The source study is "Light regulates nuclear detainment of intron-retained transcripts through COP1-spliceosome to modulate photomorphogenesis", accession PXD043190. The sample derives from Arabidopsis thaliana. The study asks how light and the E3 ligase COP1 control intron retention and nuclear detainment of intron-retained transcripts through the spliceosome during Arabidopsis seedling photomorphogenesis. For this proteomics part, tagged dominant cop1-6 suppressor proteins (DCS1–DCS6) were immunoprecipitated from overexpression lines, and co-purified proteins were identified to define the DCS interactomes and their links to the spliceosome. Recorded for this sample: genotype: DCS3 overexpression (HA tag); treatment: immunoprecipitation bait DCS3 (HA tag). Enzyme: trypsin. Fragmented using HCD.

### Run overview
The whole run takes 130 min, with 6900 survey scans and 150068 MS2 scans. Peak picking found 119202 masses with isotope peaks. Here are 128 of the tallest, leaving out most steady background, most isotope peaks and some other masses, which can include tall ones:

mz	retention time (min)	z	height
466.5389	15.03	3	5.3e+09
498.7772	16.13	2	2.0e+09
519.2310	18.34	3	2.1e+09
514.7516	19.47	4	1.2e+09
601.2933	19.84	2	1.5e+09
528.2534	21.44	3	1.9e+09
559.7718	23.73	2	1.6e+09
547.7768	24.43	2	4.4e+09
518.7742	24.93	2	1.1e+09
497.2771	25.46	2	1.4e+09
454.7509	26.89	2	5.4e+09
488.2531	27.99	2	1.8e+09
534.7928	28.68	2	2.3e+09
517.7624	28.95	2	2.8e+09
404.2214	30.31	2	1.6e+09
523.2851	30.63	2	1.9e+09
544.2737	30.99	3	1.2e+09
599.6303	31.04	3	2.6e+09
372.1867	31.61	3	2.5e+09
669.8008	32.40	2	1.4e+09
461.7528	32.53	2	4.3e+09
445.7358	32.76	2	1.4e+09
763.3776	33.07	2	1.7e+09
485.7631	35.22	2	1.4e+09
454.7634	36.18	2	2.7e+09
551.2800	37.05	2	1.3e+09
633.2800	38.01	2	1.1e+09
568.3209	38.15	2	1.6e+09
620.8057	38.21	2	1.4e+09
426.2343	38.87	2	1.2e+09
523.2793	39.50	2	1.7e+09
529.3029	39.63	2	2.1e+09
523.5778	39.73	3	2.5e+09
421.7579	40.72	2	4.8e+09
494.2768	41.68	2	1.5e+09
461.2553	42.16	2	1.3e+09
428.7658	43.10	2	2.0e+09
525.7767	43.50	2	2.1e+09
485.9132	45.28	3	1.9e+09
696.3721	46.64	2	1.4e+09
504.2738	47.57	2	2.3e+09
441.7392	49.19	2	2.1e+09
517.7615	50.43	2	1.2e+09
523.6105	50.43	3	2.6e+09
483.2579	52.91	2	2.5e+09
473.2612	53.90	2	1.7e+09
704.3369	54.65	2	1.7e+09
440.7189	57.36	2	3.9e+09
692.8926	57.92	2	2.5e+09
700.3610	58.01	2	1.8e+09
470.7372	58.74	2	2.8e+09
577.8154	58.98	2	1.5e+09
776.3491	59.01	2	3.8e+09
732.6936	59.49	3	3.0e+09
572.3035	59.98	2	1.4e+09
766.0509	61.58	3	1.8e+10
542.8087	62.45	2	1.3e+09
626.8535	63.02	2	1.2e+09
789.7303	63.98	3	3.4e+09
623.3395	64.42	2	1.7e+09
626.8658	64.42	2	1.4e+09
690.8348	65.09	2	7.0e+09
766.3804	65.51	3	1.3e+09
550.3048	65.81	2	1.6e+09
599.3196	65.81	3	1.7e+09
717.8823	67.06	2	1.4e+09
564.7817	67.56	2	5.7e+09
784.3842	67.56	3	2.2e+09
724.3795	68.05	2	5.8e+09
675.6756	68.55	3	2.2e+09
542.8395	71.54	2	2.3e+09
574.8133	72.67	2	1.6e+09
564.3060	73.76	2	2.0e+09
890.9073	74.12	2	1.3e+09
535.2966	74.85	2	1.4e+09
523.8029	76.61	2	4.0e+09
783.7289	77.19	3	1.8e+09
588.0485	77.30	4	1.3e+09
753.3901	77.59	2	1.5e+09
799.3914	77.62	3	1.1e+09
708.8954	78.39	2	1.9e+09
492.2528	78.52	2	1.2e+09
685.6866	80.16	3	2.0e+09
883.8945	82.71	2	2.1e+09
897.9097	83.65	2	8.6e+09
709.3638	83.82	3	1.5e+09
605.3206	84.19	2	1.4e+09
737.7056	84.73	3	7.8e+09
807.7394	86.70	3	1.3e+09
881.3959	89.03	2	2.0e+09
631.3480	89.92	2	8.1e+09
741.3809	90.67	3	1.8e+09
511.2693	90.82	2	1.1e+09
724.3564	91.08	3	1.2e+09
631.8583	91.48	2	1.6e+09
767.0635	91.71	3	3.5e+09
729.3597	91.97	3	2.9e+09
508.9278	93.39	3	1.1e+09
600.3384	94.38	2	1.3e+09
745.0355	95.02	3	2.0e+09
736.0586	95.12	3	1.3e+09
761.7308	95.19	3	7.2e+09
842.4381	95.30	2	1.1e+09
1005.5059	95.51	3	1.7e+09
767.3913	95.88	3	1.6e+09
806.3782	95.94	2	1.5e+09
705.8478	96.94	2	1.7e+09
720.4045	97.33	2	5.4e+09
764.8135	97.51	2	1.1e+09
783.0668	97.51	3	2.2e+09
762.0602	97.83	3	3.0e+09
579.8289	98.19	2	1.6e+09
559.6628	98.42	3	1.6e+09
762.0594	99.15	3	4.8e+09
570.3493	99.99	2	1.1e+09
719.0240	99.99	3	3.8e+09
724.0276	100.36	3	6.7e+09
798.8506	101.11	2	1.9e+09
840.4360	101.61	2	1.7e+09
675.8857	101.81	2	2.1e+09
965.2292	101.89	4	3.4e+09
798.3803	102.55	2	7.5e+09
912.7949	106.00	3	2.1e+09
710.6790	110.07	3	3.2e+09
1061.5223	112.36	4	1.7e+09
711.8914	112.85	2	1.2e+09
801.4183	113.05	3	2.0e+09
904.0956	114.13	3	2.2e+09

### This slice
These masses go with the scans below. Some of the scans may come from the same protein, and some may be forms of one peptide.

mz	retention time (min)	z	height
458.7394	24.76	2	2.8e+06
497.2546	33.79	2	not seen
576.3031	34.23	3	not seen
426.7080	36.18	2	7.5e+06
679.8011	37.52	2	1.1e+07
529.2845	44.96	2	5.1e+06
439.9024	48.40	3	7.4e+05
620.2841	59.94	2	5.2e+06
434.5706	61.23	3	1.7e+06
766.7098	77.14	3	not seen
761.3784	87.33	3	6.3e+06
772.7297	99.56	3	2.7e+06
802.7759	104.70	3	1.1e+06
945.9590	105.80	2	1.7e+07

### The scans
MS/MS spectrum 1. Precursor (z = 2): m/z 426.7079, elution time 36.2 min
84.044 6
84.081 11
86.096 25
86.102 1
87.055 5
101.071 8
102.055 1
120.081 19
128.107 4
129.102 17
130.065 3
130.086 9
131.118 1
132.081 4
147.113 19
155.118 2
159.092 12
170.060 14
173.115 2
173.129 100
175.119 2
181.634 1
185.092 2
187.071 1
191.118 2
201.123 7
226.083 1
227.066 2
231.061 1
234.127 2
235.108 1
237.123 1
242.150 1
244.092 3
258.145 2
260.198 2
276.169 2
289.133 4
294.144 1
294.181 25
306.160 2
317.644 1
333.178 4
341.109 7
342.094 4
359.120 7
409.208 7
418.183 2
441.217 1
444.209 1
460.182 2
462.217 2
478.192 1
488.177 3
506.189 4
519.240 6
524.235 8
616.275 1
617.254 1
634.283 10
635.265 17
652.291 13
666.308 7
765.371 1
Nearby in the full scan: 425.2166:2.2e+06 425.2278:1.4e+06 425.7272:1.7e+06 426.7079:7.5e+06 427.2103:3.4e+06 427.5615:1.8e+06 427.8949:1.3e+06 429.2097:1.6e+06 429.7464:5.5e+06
Peptide call: SLQDDFK (0.99)
From: Auxin transport protein BIG (BIG, Q9SRU2)
Labelled peaks:
84.044 6 imm Q-NH3
84.081 11 imm K-NH3
86.096 25 imm L/I
86.102 1 unassigned
87.055 5 unassigned
101.071 8 imm Q
102.055 1 unassigned
120.081 19 imm F
128.107 4 unassigned
129.102 17 y1-H2O
130.065 3 unassigned
130.086 9 y1-NH3
131.118 1 unassigned
132.081 4 unassigned
147.113 19 y1
155.118 2 unassigned
159.092 12 unassigned
170.060 14 unassigned
173.115 2 unassigned
173.129 100 a2
175.119 2 unassigned
181.634 1 unassigned
185.092 2 unassigned
187.071 1 unassigned
191.118 2 unassigned
201.123 7 b2
226.083 1 unassigned
227.066 2 unassigned
231.061 1 internal-DD
234.127 2 unassigned
235.108 1 unassigned
237.123 1 unassigned
242.150 1 internal-LQ
244.092 3 internal-QD
258.145 2 unassigned
260.198 2 unassigned
276.169 2 y2-H2O
289.133 4 unassigned
294.144 1 unassigned
294.181 25 y2
306.160 2 unassigned
317.644 1 y5-H2O++
333.178 4 unassigned
341.109 7 unassigned
342.094 4 unassigned
359.120 7 internal-QDD
409.208 7 y3
418.183 2 unassigned
441.217 1 unassigned
444.209 1 b4
460.182 2 unassigned
462.217 2 unassigned
478.192 1 unassigned
488.177 3 unassigned
506.189 4 internal-QDDF
519.240 6 unassigned
524.235 8 y4
616.275 1 unassigned
617.254 1 unassigned
634.283 10 y5-H2O
635.265 17 y5-NH3
652.291 13 y5
666.308 7 unassigned
765.371 1 y6

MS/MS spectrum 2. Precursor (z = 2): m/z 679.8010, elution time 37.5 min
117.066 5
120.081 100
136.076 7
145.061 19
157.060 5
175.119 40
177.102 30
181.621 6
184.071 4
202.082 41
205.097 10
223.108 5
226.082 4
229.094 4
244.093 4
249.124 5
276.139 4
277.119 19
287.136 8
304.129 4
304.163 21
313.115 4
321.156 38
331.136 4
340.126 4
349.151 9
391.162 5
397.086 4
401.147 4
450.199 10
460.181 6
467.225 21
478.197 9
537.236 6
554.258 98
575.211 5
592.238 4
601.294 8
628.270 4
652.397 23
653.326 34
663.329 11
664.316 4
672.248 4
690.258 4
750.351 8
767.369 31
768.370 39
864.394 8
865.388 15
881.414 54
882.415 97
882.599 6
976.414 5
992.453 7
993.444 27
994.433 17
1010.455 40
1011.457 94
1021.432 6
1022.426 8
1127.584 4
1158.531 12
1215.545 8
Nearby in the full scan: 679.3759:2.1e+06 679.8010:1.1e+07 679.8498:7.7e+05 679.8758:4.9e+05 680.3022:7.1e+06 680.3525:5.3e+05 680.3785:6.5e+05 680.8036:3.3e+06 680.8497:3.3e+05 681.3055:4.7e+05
Peptide call: SGGFENNVSYER (0.99)
From: Auxin transport protein BIG (BIG, Q9SRU2)
Labelled peaks:
117.066 5 a2
120.081 100 imm F
136.076 7 imm Y
145.061 19 b2
157.060 5 unassigned
175.119 40 y1
177.102 30 internal-GF-CO
181.621 6 unassigned
184.071 4 b3-H2O
202.082 41 b3
205.097 10 internal-GF
223.108 5 unassigned
226.082 4 internal-EN-H2O
229.094 4 internal-NN
244.093 4 internal-EN
249.124 5 internal-FE-CO
276.139 4 unassigned
277.119 19 internal-FE
287.136 8 y2-NH3
304.129 4 unassigned
304.163 21 y2
313.115 4 unassigned
321.156 38 a4
331.136 4 unassigned
340.126 4 unassigned
349.151 9 b4
391.162 5 internal-FEN
397.086 4 unassigned
401.147 4 unassigned
450.199 10 y3-NH3
460.181 6 b5-H2O
467.225 21 y3
478.197 9 b5
537.236 6 y4-NH3
554.258 98 y4
575.211 5 b6-NH3
592.238 4 b6
601.294 8 unassigned
628.270 4 unassigned
652.397 23 unassigned
653.326 34 y5
663.329 11 unassigned
664.316 4 unassigned
672.248 4 unassigned
690.258 4 unassigned
750.351 8 unassigned
767.369 31 y6
768.370 39 unassigned
864.394 8 y7-NH3
865.388 15 unassigned
881.414 54 y7
882.415 97 unassigned
882.599 6 unassigned
976.414 5 unassigned
992.453 7 y8-H2O
993.444 27 unassigned
994.433 17 unassigned
1010.455 40 y8
1011.457 94 unassigned
1021.432 6 unassigned
1022.426 8 unassigned
1127.584 4 unassigned
1158.531 12 unassigned
1215.545 8 unassigned

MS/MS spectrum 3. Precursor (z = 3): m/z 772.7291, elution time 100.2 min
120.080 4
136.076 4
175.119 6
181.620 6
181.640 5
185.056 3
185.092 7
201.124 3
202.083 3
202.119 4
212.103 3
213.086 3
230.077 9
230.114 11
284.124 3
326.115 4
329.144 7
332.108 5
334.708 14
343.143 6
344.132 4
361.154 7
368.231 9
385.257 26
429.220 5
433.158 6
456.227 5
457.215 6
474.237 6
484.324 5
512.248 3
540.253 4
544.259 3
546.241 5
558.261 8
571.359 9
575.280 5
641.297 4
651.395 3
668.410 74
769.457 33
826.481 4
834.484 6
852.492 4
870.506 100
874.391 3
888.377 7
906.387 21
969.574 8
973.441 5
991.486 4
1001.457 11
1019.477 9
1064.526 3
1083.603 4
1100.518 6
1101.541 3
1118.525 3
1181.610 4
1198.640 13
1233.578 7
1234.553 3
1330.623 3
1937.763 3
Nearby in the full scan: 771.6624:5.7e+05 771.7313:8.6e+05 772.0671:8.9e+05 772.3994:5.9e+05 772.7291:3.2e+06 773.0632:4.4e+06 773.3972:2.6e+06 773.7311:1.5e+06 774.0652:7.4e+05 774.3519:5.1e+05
Peptide call: QTMLTTDDLVDNVTTPSVPIR (0.99)
From: Auxin transport protein BIG (BIG, Q9SRU2)
Labelled peaks:
120.080 4 unassigned
136.076 4 unassigned
175.119 6 y1
181.620 6 unassigned
181.640 5 unassigned
185.056 3 unassigned
185.092 7 internal-PS
201.124 3 internal-VT
202.083 3 internal-DN-CO
202.119 4 a2
212.103 3 b2-H2O
213.086 3 b2-NH3
230.077 9 internal-DN
230.114 11 b2
284.124 3 unassigned
326.115 4 unassigned
329.144 7 internal-VDN
332.108 5 internal-TDD
334.708 14 y6++
343.143 6 b3-H2O
344.132 4 b3-NH3
361.154 7 b3
368.231 9 y3-NH3
385.257 26 y3
429.220 5 unassigned
433.158 6 internal-TTDD
456.227 5 b4-H2O
457.215 6 b4-NH3
474.237 6 b4
484.324 5 y4
512.248 3 unassigned
540.253 4 unassigned
544.259 3 unassigned
546.241 5 unassigned
558.261 8 b5-NH3
571.359 9 y5
575.280 5 b5
641.297 4 unassigned
651.395 3 unassigned
668.410 74 y6
769.457 33 y7
826.481 4 unassigned
834.484 6 unassigned
852.492 4 y8-H2O
870.506 100 y8
874.391 3 unassigned
888.377 7 b8-H2O
906.387 21 b8
969.574 8 y9
973.441 5 unassigned
991.486 4 unassigned
1001.457 11 b9-H2O
1019.477 9 b9
1064.526 3 unassigned
1083.603 4 unassigned
1100.518 6 unassigned
1101.541 3 unassigned
1118.525 3 unassigned
1181.610 4 y11-NH3
1198.640 13 y11
1233.578 7 b11
1234.553 3 unassigned
1330.623 3 unassigned
1937.763 3 unassigned

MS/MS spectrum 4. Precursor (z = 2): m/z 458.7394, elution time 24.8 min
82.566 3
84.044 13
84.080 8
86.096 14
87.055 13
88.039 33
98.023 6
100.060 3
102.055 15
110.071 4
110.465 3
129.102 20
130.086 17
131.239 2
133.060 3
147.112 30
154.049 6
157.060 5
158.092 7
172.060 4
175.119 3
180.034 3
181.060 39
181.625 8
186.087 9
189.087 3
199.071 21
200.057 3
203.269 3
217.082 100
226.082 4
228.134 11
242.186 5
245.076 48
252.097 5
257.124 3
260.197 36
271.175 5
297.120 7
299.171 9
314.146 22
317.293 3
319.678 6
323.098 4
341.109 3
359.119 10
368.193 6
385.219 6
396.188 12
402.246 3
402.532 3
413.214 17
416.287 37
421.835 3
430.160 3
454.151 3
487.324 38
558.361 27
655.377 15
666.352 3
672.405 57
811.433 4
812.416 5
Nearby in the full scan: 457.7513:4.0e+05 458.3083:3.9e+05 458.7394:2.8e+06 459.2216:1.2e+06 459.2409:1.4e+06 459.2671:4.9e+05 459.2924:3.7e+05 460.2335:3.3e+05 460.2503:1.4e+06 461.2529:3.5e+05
Peptide call: DENAAGVIK (0.99)
From: Auxin transport protein BIG (BIG, Q9SRU2)
Labelled peaks:
82.566 3 unassigned
84.044 13 imm E-H2O
84.080 8 imm K-NH3
86.096 14 imm L/I
87.055 13 imm N
88.039 33 a1
98.023 6 unassigned
100.060 3 unassigned
102.055 15 imm E
110.071 4 unassigned
110.465 3 unassigned
129.102 20 y1-H2O
130.086 17 y1-NH3
131.239 2 unassigned
133.060 3 unassigned
147.112 30 y1
154.049 6 unassigned
157.060 5 unassigned
158.092 7 internal-NA-CO
172.060 4 unassigned
175.119 3 unassigned
180.034 3 unassigned
181.060 39 unassigned
181.625 8 unassigned
186.087 9 internal-NA
189.087 3 unassigned
199.071 21 unassigned
200.057 3 unassigned
203.269 3 unassigned
217.082 100 a2
226.082 4 unassigned
228.134 11 internal-AGV
242.186 5 y2-H2O
245.076 48 b2
252.097 5 unassigned
257.124 3 internal-NAA
260.197 36 y2
271.175 5 unassigned
297.120 7 unassigned
299.171 9 internal-AAGV
314.146 22 internal-NAAG
317.293 3 unassigned
319.678 6 unassigned
323.098 4 unassigned
341.109 3 b3-H2O
359.119 10 b3
368.193 6 unassigned
385.219 6 unassigned
396.188 12 unassigned
402.246 3 unassigned
402.532 3 unassigned
413.214 17 unassigned
416.287 37 y4
421.835 3 unassigned
430.160 3 b4
454.151 3 unassigned
487.324 38 y5
558.361 27 y6
655.377 15 y7-NH3
666.352 3 unassigned
672.405 57 y7
811.433 4 unassigned
812.416 5 unassigned

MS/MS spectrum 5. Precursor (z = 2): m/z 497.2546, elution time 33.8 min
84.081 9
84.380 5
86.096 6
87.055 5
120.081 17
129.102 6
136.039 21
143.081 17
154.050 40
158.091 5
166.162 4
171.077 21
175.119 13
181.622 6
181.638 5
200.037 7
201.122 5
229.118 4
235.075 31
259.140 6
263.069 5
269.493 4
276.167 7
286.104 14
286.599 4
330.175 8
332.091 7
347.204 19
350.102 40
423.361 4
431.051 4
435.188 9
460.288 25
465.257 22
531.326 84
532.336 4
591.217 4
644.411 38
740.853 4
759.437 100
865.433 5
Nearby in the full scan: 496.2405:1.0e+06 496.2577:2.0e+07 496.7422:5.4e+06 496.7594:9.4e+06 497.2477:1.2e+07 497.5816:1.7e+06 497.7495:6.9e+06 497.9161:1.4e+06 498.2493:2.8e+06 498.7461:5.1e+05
Peptide call: SM(ox)DIALATR (0.99)
From: Auxin transport protein BIG (BIG, Q9SRU2)
Labelled peaks:
84.081 9 unassigned
84.380 5 unassigned
86.096 6 imm L/I
87.055 5 unassigned
120.081 17 unassigned
129.102 6 unassigned
136.039 21 unassigned
143.081 17 unassigned
154.050 40 unassigned
158.091 5 y1-NH3
166.162 4 unassigned
171.077 21 b2-CH4SO
175.119 13 y1
181.622 6 unassigned
181.638 5 unassigned
200.037 7 unassigned
201.122 5 internal-DI-CO
229.118 4 internal-DI
235.075 31 b2
259.140 6 y2-NH3
263.069 5 internal-M(ox)D
269.493 4 unassigned
276.167 7 y2
286.104 14 b3-CH4SO
286.599 4 unassigned
330.175 8 y3-NH3
332.091 7 b3-H2O
347.204 19 y3
350.102 40 b3
423.361 4 unassigned
431.051 4 unassigned
435.188 9 unassigned
460.288 25 y4
465.257 22 p-CH4SO++
531.326 84 y5
532.336 4 unassigned
591.217 4 unassigned
644.411 38 y6
740.853 4 unassigned
759.437 100 y7
865.433 5 unassigned

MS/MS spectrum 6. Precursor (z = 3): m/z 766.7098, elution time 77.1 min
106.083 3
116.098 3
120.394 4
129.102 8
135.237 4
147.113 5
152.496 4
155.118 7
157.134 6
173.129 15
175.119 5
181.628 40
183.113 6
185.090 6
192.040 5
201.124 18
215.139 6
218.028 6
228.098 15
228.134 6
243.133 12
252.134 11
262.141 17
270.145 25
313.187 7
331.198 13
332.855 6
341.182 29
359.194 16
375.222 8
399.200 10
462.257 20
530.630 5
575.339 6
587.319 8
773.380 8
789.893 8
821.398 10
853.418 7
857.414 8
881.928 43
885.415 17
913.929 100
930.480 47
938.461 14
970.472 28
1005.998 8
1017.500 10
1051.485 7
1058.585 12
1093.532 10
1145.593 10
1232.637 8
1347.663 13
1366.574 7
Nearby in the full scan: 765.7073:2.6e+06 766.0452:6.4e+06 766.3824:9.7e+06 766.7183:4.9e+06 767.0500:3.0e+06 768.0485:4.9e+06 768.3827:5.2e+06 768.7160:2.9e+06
Peptide call: LSSAIGGAFM(ox)DSSKPEEISLDK (0.99)
From: Auxin transport protein BIG (BIG, Q9SRU2)
Labelled peaks:
106.083 3 unassigned
116.098 3 unassigned
120.394 4 unassigned
129.102 8 y1-H2O
135.237 4 unassigned
147.113 5 y1
152.496 4 unassigned
155.118 7 unassigned
157.134 6 unassigned
173.129 15 a2
175.119 5 unassigned
181.628 40 unassigned
183.113 6 b2-H2O
185.090 6 unassigned
192.040 5 unassigned
201.124 18 b2
215.139 6 internal-EI-CO
218.028 6 unassigned
228.098 15 unassigned
228.134 6 internal-IGG
243.133 12 internal-EI
252.134 11 unassigned
262.141 17 y2
270.145 25 b3-H2O
313.187 7 internal-SKP
331.198 13 a4
332.855 6 unassigned
341.182 29 b4-H2O
359.194 16 b4
375.222 8 y3
399.200 10 unassigned
462.257 20 y4
530.630 5 unassigned
575.339 6 y5
587.319 8 unassigned
773.380 8 unassigned
789.893 8 unassigned
821.398 10 y14++
853.418 7 y16-CH4SO++
857.414 8 unassigned
881.928 43 y17-CH4SO++
885.415 17 y16++
913.929 100 y17++
930.480 47 y8
938.461 14 unassigned
970.472 28 y18++
1005.998 8 y19++
1017.500 10 unassigned
1051.485 7 unassigned
1058.585 12 y9
1093.532 10 unassigned
1145.593 10 y10
1232.637 8 y11
1347.663 13 y12
1366.574 7 unassigned

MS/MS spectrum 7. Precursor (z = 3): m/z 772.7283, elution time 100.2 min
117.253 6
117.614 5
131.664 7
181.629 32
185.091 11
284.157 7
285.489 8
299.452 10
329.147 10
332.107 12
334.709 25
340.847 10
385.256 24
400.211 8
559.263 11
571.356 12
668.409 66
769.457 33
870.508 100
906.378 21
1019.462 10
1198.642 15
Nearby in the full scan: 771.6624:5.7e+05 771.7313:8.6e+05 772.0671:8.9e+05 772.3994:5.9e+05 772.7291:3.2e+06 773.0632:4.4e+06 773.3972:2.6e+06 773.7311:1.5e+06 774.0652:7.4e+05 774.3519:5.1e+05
Same precursor as scan 3 and at about the same time. Recurring here: that scan's b9, y3, y5, y6, y6++, y7, y8 and y11.
Peptide call: QTMLTTDDLVDNVTTPSVPIR (0.90)
From: Auxin transport protein BIG (BIG, Q9SRU2)
Labelled peaks:
117.253 6 unassigned
117.614 5 unassigned
131.664 7 unassigned
181.629 32 unassigned
185.091 11 internal-PS
284.157 7 unassigned
285.489 8 unassigned
299.452 10 unassigned
329.147 10 internal-VDN
332.107 12 internal-TDD
334.709 25 y6++
340.847 10 unassigned
385.256 24 y3
400.211 8 unassigned
559.263 11 unassigned
571.356 12 y5
668.409 66 y6
769.457 33 y7
870.508 100 y8
906.378 21 unassigned
1019.462 10 b9
1198.642 15 y11

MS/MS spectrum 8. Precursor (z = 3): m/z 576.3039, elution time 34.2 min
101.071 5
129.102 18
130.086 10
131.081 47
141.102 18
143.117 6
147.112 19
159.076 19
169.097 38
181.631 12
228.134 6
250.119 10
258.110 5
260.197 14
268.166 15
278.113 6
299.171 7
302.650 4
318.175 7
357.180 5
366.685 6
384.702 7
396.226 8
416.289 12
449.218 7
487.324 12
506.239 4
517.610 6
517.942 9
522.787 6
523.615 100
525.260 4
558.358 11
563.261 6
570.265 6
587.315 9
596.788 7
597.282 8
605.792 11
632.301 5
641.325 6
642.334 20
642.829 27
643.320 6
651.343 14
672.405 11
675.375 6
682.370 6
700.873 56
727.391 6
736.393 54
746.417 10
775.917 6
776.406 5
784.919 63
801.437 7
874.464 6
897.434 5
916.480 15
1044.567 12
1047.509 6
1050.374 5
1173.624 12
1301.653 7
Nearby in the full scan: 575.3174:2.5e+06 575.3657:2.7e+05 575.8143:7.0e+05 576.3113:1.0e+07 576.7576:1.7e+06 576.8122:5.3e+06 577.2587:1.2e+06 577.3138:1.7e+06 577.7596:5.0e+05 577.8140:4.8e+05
Relative to scan 4, this peptide measures about 810.43 Da heavier. Recurring here: scan 4's y1, y2, y4, y5, y6 and y7.
Peptide call: SAPAVQEKDENAAGVIK (0.99)
From: Auxin transport protein BIG (BIG, Q9SRU2)
Labelled peaks:
101.071 5 imm Q
129.102 18 y1-H2O
130.086 10 y1-NH3
131.081 47 a2
141.102 18 internal-AP-CO
143.117 6 unassigned
147.112 19 y1
159.076 19 b2
169.097 38 internal-AP
181.631 12 unassigned
228.134 6 a3
250.119 10 unassigned
258.110 5 internal-QE
260.197 14 y2
268.166 15 internal-PAV
278.113 6 unassigned
299.171 7 internal-AVQ
302.650 4 unassigned
318.175 7 unassigned
357.180 5 internal-VQE
366.685 6 unassigned
384.702 7 unassigned
396.226 8 internal-PAVQ
416.289 12 y4
449.218 7 unassigned
487.324 12 y5
506.239 4 unassigned
517.610 6 unassigned
517.942 9 unassigned
522.787 6 y10++
523.615 100 y15+++
525.260 4 unassigned
558.358 11 y6
563.261 6 unassigned
570.265 6 unassigned
587.315 9 y11++
596.788 7 unassigned
597.282 8 unassigned
605.792 11 unassigned
632.301 5 unassigned
641.325 6 unassigned
642.334 20 y12-H2O++
642.829 27 y12-NH3++
643.320 6 unassigned
651.343 14 y12++
672.405 11 y7
675.375 6 unassigned
682.370 6 unassigned
700.873 56 y13++
727.391 6 y14-H2O++
736.393 54 y14++
746.417 10 unassigned
775.917 6 y15-H2O++
776.406 5 y15-NH3++
784.919 63 y15++
801.437 7 y8
874.464 6 unassigned
897.434 5 unassigned
916.480 15 y9
1044.567 12 y10
1047.509 6 unassigned
1050.374 5 unassigned
1173.624 12 y11
1301.653 7 y12

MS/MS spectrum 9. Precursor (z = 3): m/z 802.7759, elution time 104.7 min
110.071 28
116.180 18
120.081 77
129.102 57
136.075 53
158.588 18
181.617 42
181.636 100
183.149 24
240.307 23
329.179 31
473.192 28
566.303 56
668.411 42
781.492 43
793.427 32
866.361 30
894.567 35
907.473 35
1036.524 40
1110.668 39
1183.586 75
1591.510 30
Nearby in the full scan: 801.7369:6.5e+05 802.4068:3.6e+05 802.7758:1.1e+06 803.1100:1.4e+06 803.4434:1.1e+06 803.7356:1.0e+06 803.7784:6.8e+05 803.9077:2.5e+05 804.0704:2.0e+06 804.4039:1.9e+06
Peptide call: KQLVAAGILSELFENNIHQGPK (0.90)
From: Auxin transport protein BIG (BIG, Q9SRU2)
Labelled peaks:
110.071 28 imm H
116.180 18 unassigned
120.081 77 b2-H2O++
129.102 57 y1-H2O
136.075 53 unassigned
158.588 18 unassigned
181.617 42 unassigned
181.636 100 unassigned
183.149 24 unassigned
240.307 23 unassigned
329.179 31 unassigned
473.192 28 unassigned
566.303 56 y5
668.411 42 b7
781.492 43 b8
793.427 32 y7
866.361 30 unassigned
894.567 35 b9
907.473 35 y8
1036.524 40 y9
1110.668 39 b11
1183.586 75 y10
1591.510 30 unassigned

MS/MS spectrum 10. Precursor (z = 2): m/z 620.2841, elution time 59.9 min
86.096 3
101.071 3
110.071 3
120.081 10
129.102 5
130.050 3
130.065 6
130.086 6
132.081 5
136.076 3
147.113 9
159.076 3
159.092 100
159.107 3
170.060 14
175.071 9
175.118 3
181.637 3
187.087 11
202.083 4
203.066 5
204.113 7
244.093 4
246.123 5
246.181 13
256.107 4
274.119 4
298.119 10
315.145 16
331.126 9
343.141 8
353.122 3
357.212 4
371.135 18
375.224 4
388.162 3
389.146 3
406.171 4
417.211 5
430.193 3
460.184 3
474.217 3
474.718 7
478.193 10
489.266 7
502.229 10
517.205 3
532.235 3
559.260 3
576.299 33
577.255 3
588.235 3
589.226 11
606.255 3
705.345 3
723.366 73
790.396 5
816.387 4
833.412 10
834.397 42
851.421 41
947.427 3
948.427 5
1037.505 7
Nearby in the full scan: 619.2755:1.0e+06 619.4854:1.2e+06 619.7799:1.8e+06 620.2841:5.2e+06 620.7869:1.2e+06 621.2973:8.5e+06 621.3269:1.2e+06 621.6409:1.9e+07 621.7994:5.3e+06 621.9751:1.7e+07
Peptide call: DSWQFSNEVK (0.99)
From: Auxin transport protein BIG (BIG, Q9SRU2)
Labelled peaks:
86.096 3 unassigned
101.071 3 imm Q
110.071 3 unassigned
120.081 10 imm F
129.102 5 y1-H2O
130.050 3 unassigned
130.065 6 unassigned
130.086 6 y1-NH3
132.081 5 unassigned
136.076 3 unassigned
147.113 9 y1
159.076 3 unassigned
159.092 100 imm W
159.107 3 unassigned
170.060 14 unassigned
175.071 9 a2
175.118 3 unassigned
181.637 3 unassigned
187.087 11 unassigned
202.083 4 internal-SN
203.066 5 b2
204.113 7 unassigned
244.093 4 internal-NE
246.123 5 internal-SW-CO
246.181 13 y2
256.107 4 internal-SW-H2O
274.119 4 internal-SW
298.119 10 unassigned
315.145 16 internal-WQ
331.126 9 internal-SNE
343.141 8 unassigned
353.122 3 unassigned
357.212 4 y3-H2O
371.135 18 b3-H2O
375.224 4 y3
388.162 3 unassigned
389.146 3 b3
406.171 4 unassigned
417.211 5 y7-H2O++
430.193 3 internal-SNEV
460.184 3 unassigned
474.217 3 unassigned
474.718 7 unassigned
478.193 10 internal-FSNE
489.266 7 y4
502.229 10 unassigned
517.205 3 b4
532.235 3 unassigned
559.260 3 unassigned
576.299 33 y5
577.255 3 unassigned
588.235 3 unassigned
589.226 11 unassigned
606.255 3 unassigned
705.345 3 unassigned
723.366 73 y6
790.396 5 unassigned
816.387 4 unassigned
833.412 10 y7-H2O
834.397 42 y7-NH3
851.421 41 y7
947.427 3 unassigned
948.427 5 unassigned
1037.505 7 y8

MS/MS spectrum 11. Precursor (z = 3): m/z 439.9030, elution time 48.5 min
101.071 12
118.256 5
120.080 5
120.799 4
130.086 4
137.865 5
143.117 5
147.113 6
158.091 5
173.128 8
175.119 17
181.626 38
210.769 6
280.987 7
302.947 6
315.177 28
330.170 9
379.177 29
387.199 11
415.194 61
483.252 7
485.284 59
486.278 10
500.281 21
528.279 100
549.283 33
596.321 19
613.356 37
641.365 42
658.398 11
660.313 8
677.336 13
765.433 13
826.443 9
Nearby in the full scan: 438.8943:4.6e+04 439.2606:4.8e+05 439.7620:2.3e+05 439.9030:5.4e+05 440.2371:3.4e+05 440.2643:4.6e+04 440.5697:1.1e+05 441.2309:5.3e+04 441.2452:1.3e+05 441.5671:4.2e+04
Peptide call: REELLQGLGM(ox)R (0.99)
From: Auxin transport protein BIG (BIG, Q9SRU2)
Labelled peaks:
101.071 12 imm Q
118.256 5 unassigned
120.080 5 unassigned
120.799 4 unassigned
130.086 4 unassigned
137.865 5 unassigned
143.117 5 unassigned
147.113 6 unassigned
158.091 5 y1-NH3
173.128 8 unassigned
175.119 17 y1
181.626 38 unassigned
210.769 6 unassigned
280.987 7 unassigned
302.947 6 unassigned
315.177 28 y3-CH4SO
330.170 9 unassigned
379.177 29 y3
387.199 11 a3
415.194 61 b3
483.252 7 unassigned
485.284 59 y5-CH4SO
486.278 10 unassigned
500.281 21 a4
528.279 100 b4
549.283 33 y5
596.321 19 unassigned
613.356 37 unassigned
641.365 42 b5
658.398 11 unassigned
660.313 8 y6-NH3
677.336 13 y6
765.433 13 unassigned
826.443 9 b7

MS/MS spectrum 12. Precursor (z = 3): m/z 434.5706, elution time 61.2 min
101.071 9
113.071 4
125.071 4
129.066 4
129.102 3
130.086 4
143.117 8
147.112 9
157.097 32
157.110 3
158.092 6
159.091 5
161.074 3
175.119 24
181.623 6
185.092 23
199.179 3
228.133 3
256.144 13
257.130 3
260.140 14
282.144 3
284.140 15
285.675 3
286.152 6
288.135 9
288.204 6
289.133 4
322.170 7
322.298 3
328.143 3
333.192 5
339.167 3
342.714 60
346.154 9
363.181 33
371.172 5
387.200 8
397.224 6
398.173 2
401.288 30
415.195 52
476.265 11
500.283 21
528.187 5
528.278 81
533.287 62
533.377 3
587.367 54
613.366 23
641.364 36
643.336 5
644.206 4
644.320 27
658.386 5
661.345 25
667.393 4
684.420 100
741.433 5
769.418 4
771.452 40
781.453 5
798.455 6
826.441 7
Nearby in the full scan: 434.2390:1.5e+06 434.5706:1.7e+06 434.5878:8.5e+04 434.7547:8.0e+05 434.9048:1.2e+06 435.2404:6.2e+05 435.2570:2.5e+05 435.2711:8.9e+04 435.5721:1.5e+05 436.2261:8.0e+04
Relative to scan 11, this peptide measures about 16.00 Da lighter. Shared peaks include scan 11's b3, b4, b5, b7 and y1. Shifted by that mass: scan 11's y3 to 363.181, y5 to 533.287, y6 to 661.345.
Peptide call: REELLQGLGMR (0.99)
From: Auxin transport protein BIG (BIG, Q9SRU2)
Labelled peaks:
101.071 9 imm Q
113.071 4 unassigned
125.071 4 unassigned
129.066 4 unassigned
129.102 3 unassigned
130.086 4 unassigned
143.117 8 unassigned
147.112 9 unassigned
157.097 32 unassigned
157.110 3 y1-H2O
158.092 6 y1-NH3
159.091 5 unassigned
161.074 3 unassigned
175.119 24 y1
181.623 6 unassigned
185.092 23 unassigned
199.179 3 unassigned
228.133 3 internal-GLG
256.144 13 unassigned
257.130 3 unassigned
260.140 14 unassigned
282.144 3 unassigned
284.140 15 unassigned
285.675 3 unassigned
286.152 6 b2
288.135 9 unassigned
288.204 6 unassigned
289.133 4 y2-NH3
322.170 7 unassigned
322.298 3 unassigned
328.143 3 unassigned
333.192 5 unassigned
339.167 3 unassigned
342.714 60 unassigned
346.154 9 y3-NH3
363.181 33 y3
371.172 5 unassigned
387.200 8 a3
397.224 6 unassigned
398.173 2 unassigned
401.288 30 unassigned
415.195 52 b3
476.265 11 y4
500.283 21 a4
528.187 5 unassigned
528.278 81 b4
533.287 62 y5
533.377 3 unassigned
587.367 54 unassigned
613.366 23 a5
641.364 36 b5
643.336 5 unassigned
644.206 4 unassigned
644.320 27 y6-NH3
658.386 5 unassigned
661.345 25 y6
667.393 4 unassigned
684.420 100 unassigned
741.433 5 unassigned
769.418 4 b6
771.452 40 unassigned
781.453 5 unassigned
798.455 6 unassigned
826.441 7 b7

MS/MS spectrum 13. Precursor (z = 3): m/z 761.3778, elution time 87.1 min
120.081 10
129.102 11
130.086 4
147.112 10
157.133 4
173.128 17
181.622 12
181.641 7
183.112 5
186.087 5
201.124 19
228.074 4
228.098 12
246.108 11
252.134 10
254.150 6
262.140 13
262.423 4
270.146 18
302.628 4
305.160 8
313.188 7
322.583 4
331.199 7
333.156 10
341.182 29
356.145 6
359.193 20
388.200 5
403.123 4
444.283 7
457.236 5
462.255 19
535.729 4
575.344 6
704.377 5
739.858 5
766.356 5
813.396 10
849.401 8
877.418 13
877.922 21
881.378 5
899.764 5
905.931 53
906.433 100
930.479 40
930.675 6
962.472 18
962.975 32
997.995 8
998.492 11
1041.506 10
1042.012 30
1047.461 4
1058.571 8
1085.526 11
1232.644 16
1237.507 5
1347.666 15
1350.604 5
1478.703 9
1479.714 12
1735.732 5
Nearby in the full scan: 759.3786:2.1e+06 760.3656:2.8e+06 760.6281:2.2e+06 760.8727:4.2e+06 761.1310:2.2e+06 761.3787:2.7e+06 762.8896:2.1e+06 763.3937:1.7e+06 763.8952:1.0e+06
Relative to scan 6, the neutral mass is about 16.00 Da lighter. The peaks in common include that scan's y1, y2, y4, y5, y8, y9, y11 and y12. Shifted by that mass, divided by the ion's charge: that scan's y14++ to 813.396, y16++ to 877.418, y17++ to 905.931, y18++ to 962.472, y19++ to 997.995.
Peptide call: LSSAIGGAFMDSSKPEEISLDK (0.99)
From: Auxin transport protein BIG (BIG, Q9SRU2)
Labelled peaks:
120.081 10 imm F
129.102 11 y1-H2O
130.086 4 y1-NH3
147.112 10 y1
157.133 4 unassigned
173.128 17 a2
181.622 12 unassigned
181.641 7 unassigned
183.112 5 b2-H2O
186.087 5 internal-GGA
201.124 19 b2
228.074 4 unassigned
228.098 12 internal-SSA-H2O
246.108 11 internal-SSA
252.134 10 unassigned
254.150 6 unassigned
262.140 13 y2
262.423 4 unassigned
270.146 18 b3-H2O
302.628 4 unassigned
305.160 8 unassigned
313.188 7 internal-SKP
322.583 4 unassigned
331.199 7 a4
333.156 10 internal-GGAF
341.182 29 b4-H2O
356.145 6 internal-PEE
359.193 20 b4
388.200 5 unassigned
403.123 4 unassigned
444.283 7 unassigned
457.236 5 y8-NH3++
462.255 19 y4
535.729 4 unassigned
575.344 6 y5
704.377 5 y6
739.858 5 y13++
766.356 5 unassigned
813.396 10 y14++
849.401 8 unassigned
877.418 13 y16++
877.922 21 y16++ isotope
881.378 5 unassigned
899.764 5 unassigned
905.931 53 y17++
906.433 100 y17++ isotope
930.479 40 y8
930.675 6 unassigned
962.472 18 y18++
962.975 32 y18++ isotope
997.995 8 y19++
998.492 11 y19++ isotope
1041.506 10 y20++
1042.012 30 unassigned
1047.461 4 unassigned
1058.571 8 y9
1085.526 11 unassigned
1232.644 16 y11
1237.507 5 unassigned
1347.666 15 y12
1350.604 5 unassigned
1478.703 9 y13
1479.714 12 y13 isotope
1735.732 5 unassigned

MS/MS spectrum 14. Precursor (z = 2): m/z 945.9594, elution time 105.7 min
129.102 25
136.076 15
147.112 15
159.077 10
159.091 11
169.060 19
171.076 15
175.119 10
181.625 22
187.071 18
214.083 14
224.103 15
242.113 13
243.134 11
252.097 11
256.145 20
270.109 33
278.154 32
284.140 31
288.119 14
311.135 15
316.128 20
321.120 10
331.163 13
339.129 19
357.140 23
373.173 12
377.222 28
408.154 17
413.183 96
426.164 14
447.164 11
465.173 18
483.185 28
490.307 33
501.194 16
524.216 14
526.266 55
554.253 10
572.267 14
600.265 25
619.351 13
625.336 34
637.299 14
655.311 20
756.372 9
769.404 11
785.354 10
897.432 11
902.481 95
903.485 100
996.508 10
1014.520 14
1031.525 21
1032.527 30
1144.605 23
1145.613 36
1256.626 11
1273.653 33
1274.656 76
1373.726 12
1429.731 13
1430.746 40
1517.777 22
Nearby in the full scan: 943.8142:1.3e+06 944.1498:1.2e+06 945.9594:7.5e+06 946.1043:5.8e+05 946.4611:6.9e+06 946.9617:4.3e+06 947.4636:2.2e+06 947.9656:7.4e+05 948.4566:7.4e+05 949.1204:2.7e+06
Peptide call: EGTSSGVELEPWEIVMK (0.99)
From: Auxin transport protein BIG (BIG, Q9SRU2)
Labelled peaks:
129.102 25 y1-H2O
136.076 15 unassigned
147.112 15 y1
159.077 10 a2
159.091 11 imm W
169.060 19 b2-H2O
171.076 15 unassigned
175.119 10 unassigned
181.625 22 unassigned
187.071 18 b2
214.083 14 unassigned
224.103 15 unassigned
242.113 13 unassigned
243.134 11 unassigned
252.097 11 unassigned
256.145 20 unassigned
270.109 33 b3-H2O
278.154 32 y2
284.140 31 unassigned
288.119 14 b3
311.135 15 unassigned
316.128 20 unassigned
321.120 10 unassigned
331.163 13 internal-SSGV
339.129 19 unassigned
357.140 23 b4-H2O
373.173 12 internal-SGVE
377.222 28 y3
408.154 17 unassigned
413.183 96 internal-EPW
426.164 14 unassigned
447.164 11 unassigned
465.173 18 unassigned
483.185 28 unassigned
490.307 33 y4
501.194 16 b6-H2O
524.216 14 unassigned
526.266 55 internal-LEPW
554.253 10 unassigned
572.267 14 unassigned
600.265 25 b7-H2O
619.351 13 y5
625.336 34 internal-PWEIV
637.299 14 unassigned
655.311 20 unassigned
756.372 9 internal-PWEIVM
769.404 11 unassigned
785.354 10 unassigned
897.432 11 unassigned
902.481 95 y7
903.485 100 y7 isotope
996.508 10 unassigned
1014.520 14 unassigned
1031.525 21 y8
1032.527 30 unassigned
1144.605 23 y9
1145.613 36 unassigned
1256.626 11 y10-NH3
1273.653 33 y10
1274.656 76 unassigned
1373.726 12 unassigned
1429.731 13 y12
1430.746 40 unassigned
1517.777 22 unassigned

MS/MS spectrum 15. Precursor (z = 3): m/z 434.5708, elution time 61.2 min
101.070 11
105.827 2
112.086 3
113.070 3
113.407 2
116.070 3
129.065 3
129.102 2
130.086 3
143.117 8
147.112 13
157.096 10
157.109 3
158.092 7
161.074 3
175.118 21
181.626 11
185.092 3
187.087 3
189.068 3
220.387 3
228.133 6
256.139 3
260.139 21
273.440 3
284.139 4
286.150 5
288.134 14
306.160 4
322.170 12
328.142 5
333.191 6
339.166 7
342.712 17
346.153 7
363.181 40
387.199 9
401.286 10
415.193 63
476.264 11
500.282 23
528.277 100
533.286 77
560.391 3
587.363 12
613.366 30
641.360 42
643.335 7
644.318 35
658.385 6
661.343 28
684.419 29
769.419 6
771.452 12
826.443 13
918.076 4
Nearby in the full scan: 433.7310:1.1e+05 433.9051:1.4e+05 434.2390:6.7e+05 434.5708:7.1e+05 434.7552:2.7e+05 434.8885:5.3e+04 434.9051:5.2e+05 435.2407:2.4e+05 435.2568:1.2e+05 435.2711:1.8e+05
The same precursor as scan 12 and at about the same time. Recurring here: scan 12's b5, b6, b7, y1, y3, y4, y5 and y6.
Peptide call: REELLQGLGMR (0.99)
From: Auxin transport protein BIG (BIG, Q9SRU2)
Labelled peaks:
101.070 11 imm Q
105.827 2 unassigned
112.086 3 imm R-NH3
113.070 3 unassigned
113.407 2 unassigned
116.070 3 unassigned
129.065 3 unassigned
129.102 2 unassigned
130.086 3 unassigned
143.117 8 unassigned
147.112 13 unassigned
157.096 10 unassigned
157.109 3 y1-H2O
158.092 7 y1-NH3
161.074 3 internal-GM-CO
175.118 21 y1
181.626 11 unassigned
185.092 3 unassigned
187.087 3 unassigned
189.068 3 internal-GM
220.387 3 unassigned
228.133 6 internal-GLG
256.139 3 unassigned
260.139 21 unassigned
273.440 3 unassigned
284.139 4 unassigned
286.150 5 b2
288.134 14 unassigned
306.160 4 y2
322.170 12 unassigned
328.142 5 unassigned
333.191 6 unassigned
339.166 7 unassigned
342.712 17 unassigned
346.153 7 y3-NH3
363.181 40 y3
387.199 9 a3
401.286 10 unassigned
415.193 63 b3
476.264 11 y4
500.282 23 a4
528.277 100 b4
533.286 77 y5
560.391 3 unassigned
587.363 12 unassigned
613.366 30 a5
641.360 42 b5
643.335 7 unassigned
644.318 35 y6-NH3
658.385 6 unassigned
661.343 28 y6
684.419 29 unassigned
769.419 6 b6
771.452 12 unassigned
826.443 13 b7
918.076 4 unassigned

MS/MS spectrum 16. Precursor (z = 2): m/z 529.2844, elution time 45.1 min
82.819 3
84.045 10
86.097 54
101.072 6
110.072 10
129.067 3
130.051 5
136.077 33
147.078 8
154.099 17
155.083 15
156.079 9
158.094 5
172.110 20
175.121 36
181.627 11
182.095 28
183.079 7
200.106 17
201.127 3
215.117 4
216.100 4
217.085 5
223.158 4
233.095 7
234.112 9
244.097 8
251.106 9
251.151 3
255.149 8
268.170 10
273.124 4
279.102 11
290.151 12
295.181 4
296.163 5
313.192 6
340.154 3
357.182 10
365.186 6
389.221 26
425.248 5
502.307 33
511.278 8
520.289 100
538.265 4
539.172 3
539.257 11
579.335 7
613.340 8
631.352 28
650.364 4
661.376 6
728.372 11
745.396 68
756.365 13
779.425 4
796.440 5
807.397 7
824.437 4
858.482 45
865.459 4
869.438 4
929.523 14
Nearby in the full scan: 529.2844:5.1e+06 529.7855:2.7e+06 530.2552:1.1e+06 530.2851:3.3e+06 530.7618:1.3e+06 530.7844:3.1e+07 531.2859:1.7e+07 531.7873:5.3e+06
Peptide call: QAINELVDR (0.99)
From: Auxin transport protein BIG (BIG, Q9SRU2)
Labelled peaks:
82.819 3 unassigned
84.045 10 imm E-H2O
86.097 54 imm L/I
101.072 6 a1
110.072 10 unassigned
129.067 3 unassigned
130.051 5 unassigned
136.077 33 unassigned
147.078 8 unassigned
154.099 17 unassigned
155.083 15 unassigned
156.079 9 unassigned
158.094 5 y1-NH3
172.110 20 a2
175.121 36 y1
181.627 11 unassigned
182.095 28 b2-H2O
183.079 7 b2-NH3
200.106 17 b2
201.127 3 unassigned
215.117 4 unassigned
216.100 4 internal-NE-CO
217.085 5 unassigned
223.158 4 unassigned
233.095 7 unassigned
234.112 9 unassigned
244.097 8 internal-NE
251.106 9 unassigned
251.151 3 unassigned
255.149 8 unassigned
268.170 10 unassigned
273.124 4 y2-NH3
279.102 11 unassigned
290.151 12 y2
295.181 4 b3-H2O
296.163 5 b3-NH3
313.192 6 b3
340.154 3 unassigned
357.182 10 internal-INE
365.186 6 unassigned
389.221 26 y3
425.248 5 unassigned
502.307 33 y4
511.278 8 unassigned
520.289 100 p-H2O++
538.265 4 unassigned
539.172 3 unassigned
539.257 11 b5-NH3
579.335 7 unassigned
613.340 8 y5-H2O
631.352 28 y5
650.364 4 unassigned
661.376 6 unassigned
728.372 11 y6-NH3
745.396 68 y6
756.365 13 unassigned
779.425 4 unassigned
796.440 5 unassigned
807.397 7 unassigned
824.437 4 unassigned
858.482 45 y7
865.459 4 b8-H2O
869.438 4 unassigned
929.523 14 y8

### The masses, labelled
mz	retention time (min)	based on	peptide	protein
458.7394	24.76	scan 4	DENAAGVIK	BIG
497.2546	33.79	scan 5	SM(ox)DIALATR	BIG
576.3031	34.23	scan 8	SAPAVQEKDENAAGVIK	BIG
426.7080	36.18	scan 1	SLQDDFK	BIG
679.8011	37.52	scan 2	SGGFENNVSYER	BIG
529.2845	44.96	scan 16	QAINELVDR	BIG
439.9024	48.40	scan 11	REELLQGLGM(ox)R	BIG
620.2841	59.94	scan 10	DSWQFSNEVK	BIG
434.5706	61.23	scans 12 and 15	REELLQGLGMR	BIG
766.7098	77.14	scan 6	LSSAIGGAFM(ox)DSSKPEEISLDK	BIG
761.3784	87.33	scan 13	LSSAIGGAFMDSSKPEEISLDK	BIG
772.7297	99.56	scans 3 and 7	QTMLTTDDLVDNVTTPSVPIR	BIG
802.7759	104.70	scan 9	KQLVAAGILSELFENNIHQGPK	BIG
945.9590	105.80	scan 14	EGTSSGVELEPWEIVMK	BIG

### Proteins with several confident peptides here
- Scans 1, 2, 3, 4, 5, 6, 7, 8, 9, 10, 11, 12, 13, 14, 15 and 16: 12 peptides of Auxin transport protein BIG (BIG, Q9SRU2). These scans cover residues 2575-2595, 2771-2792, 3044-3053, 3062-3073, 3278-3286, 3687-3708, 3749-3757, 3831-3847, 4322-4328, 4658-4668 and 5021-5037 of its 5098 residues.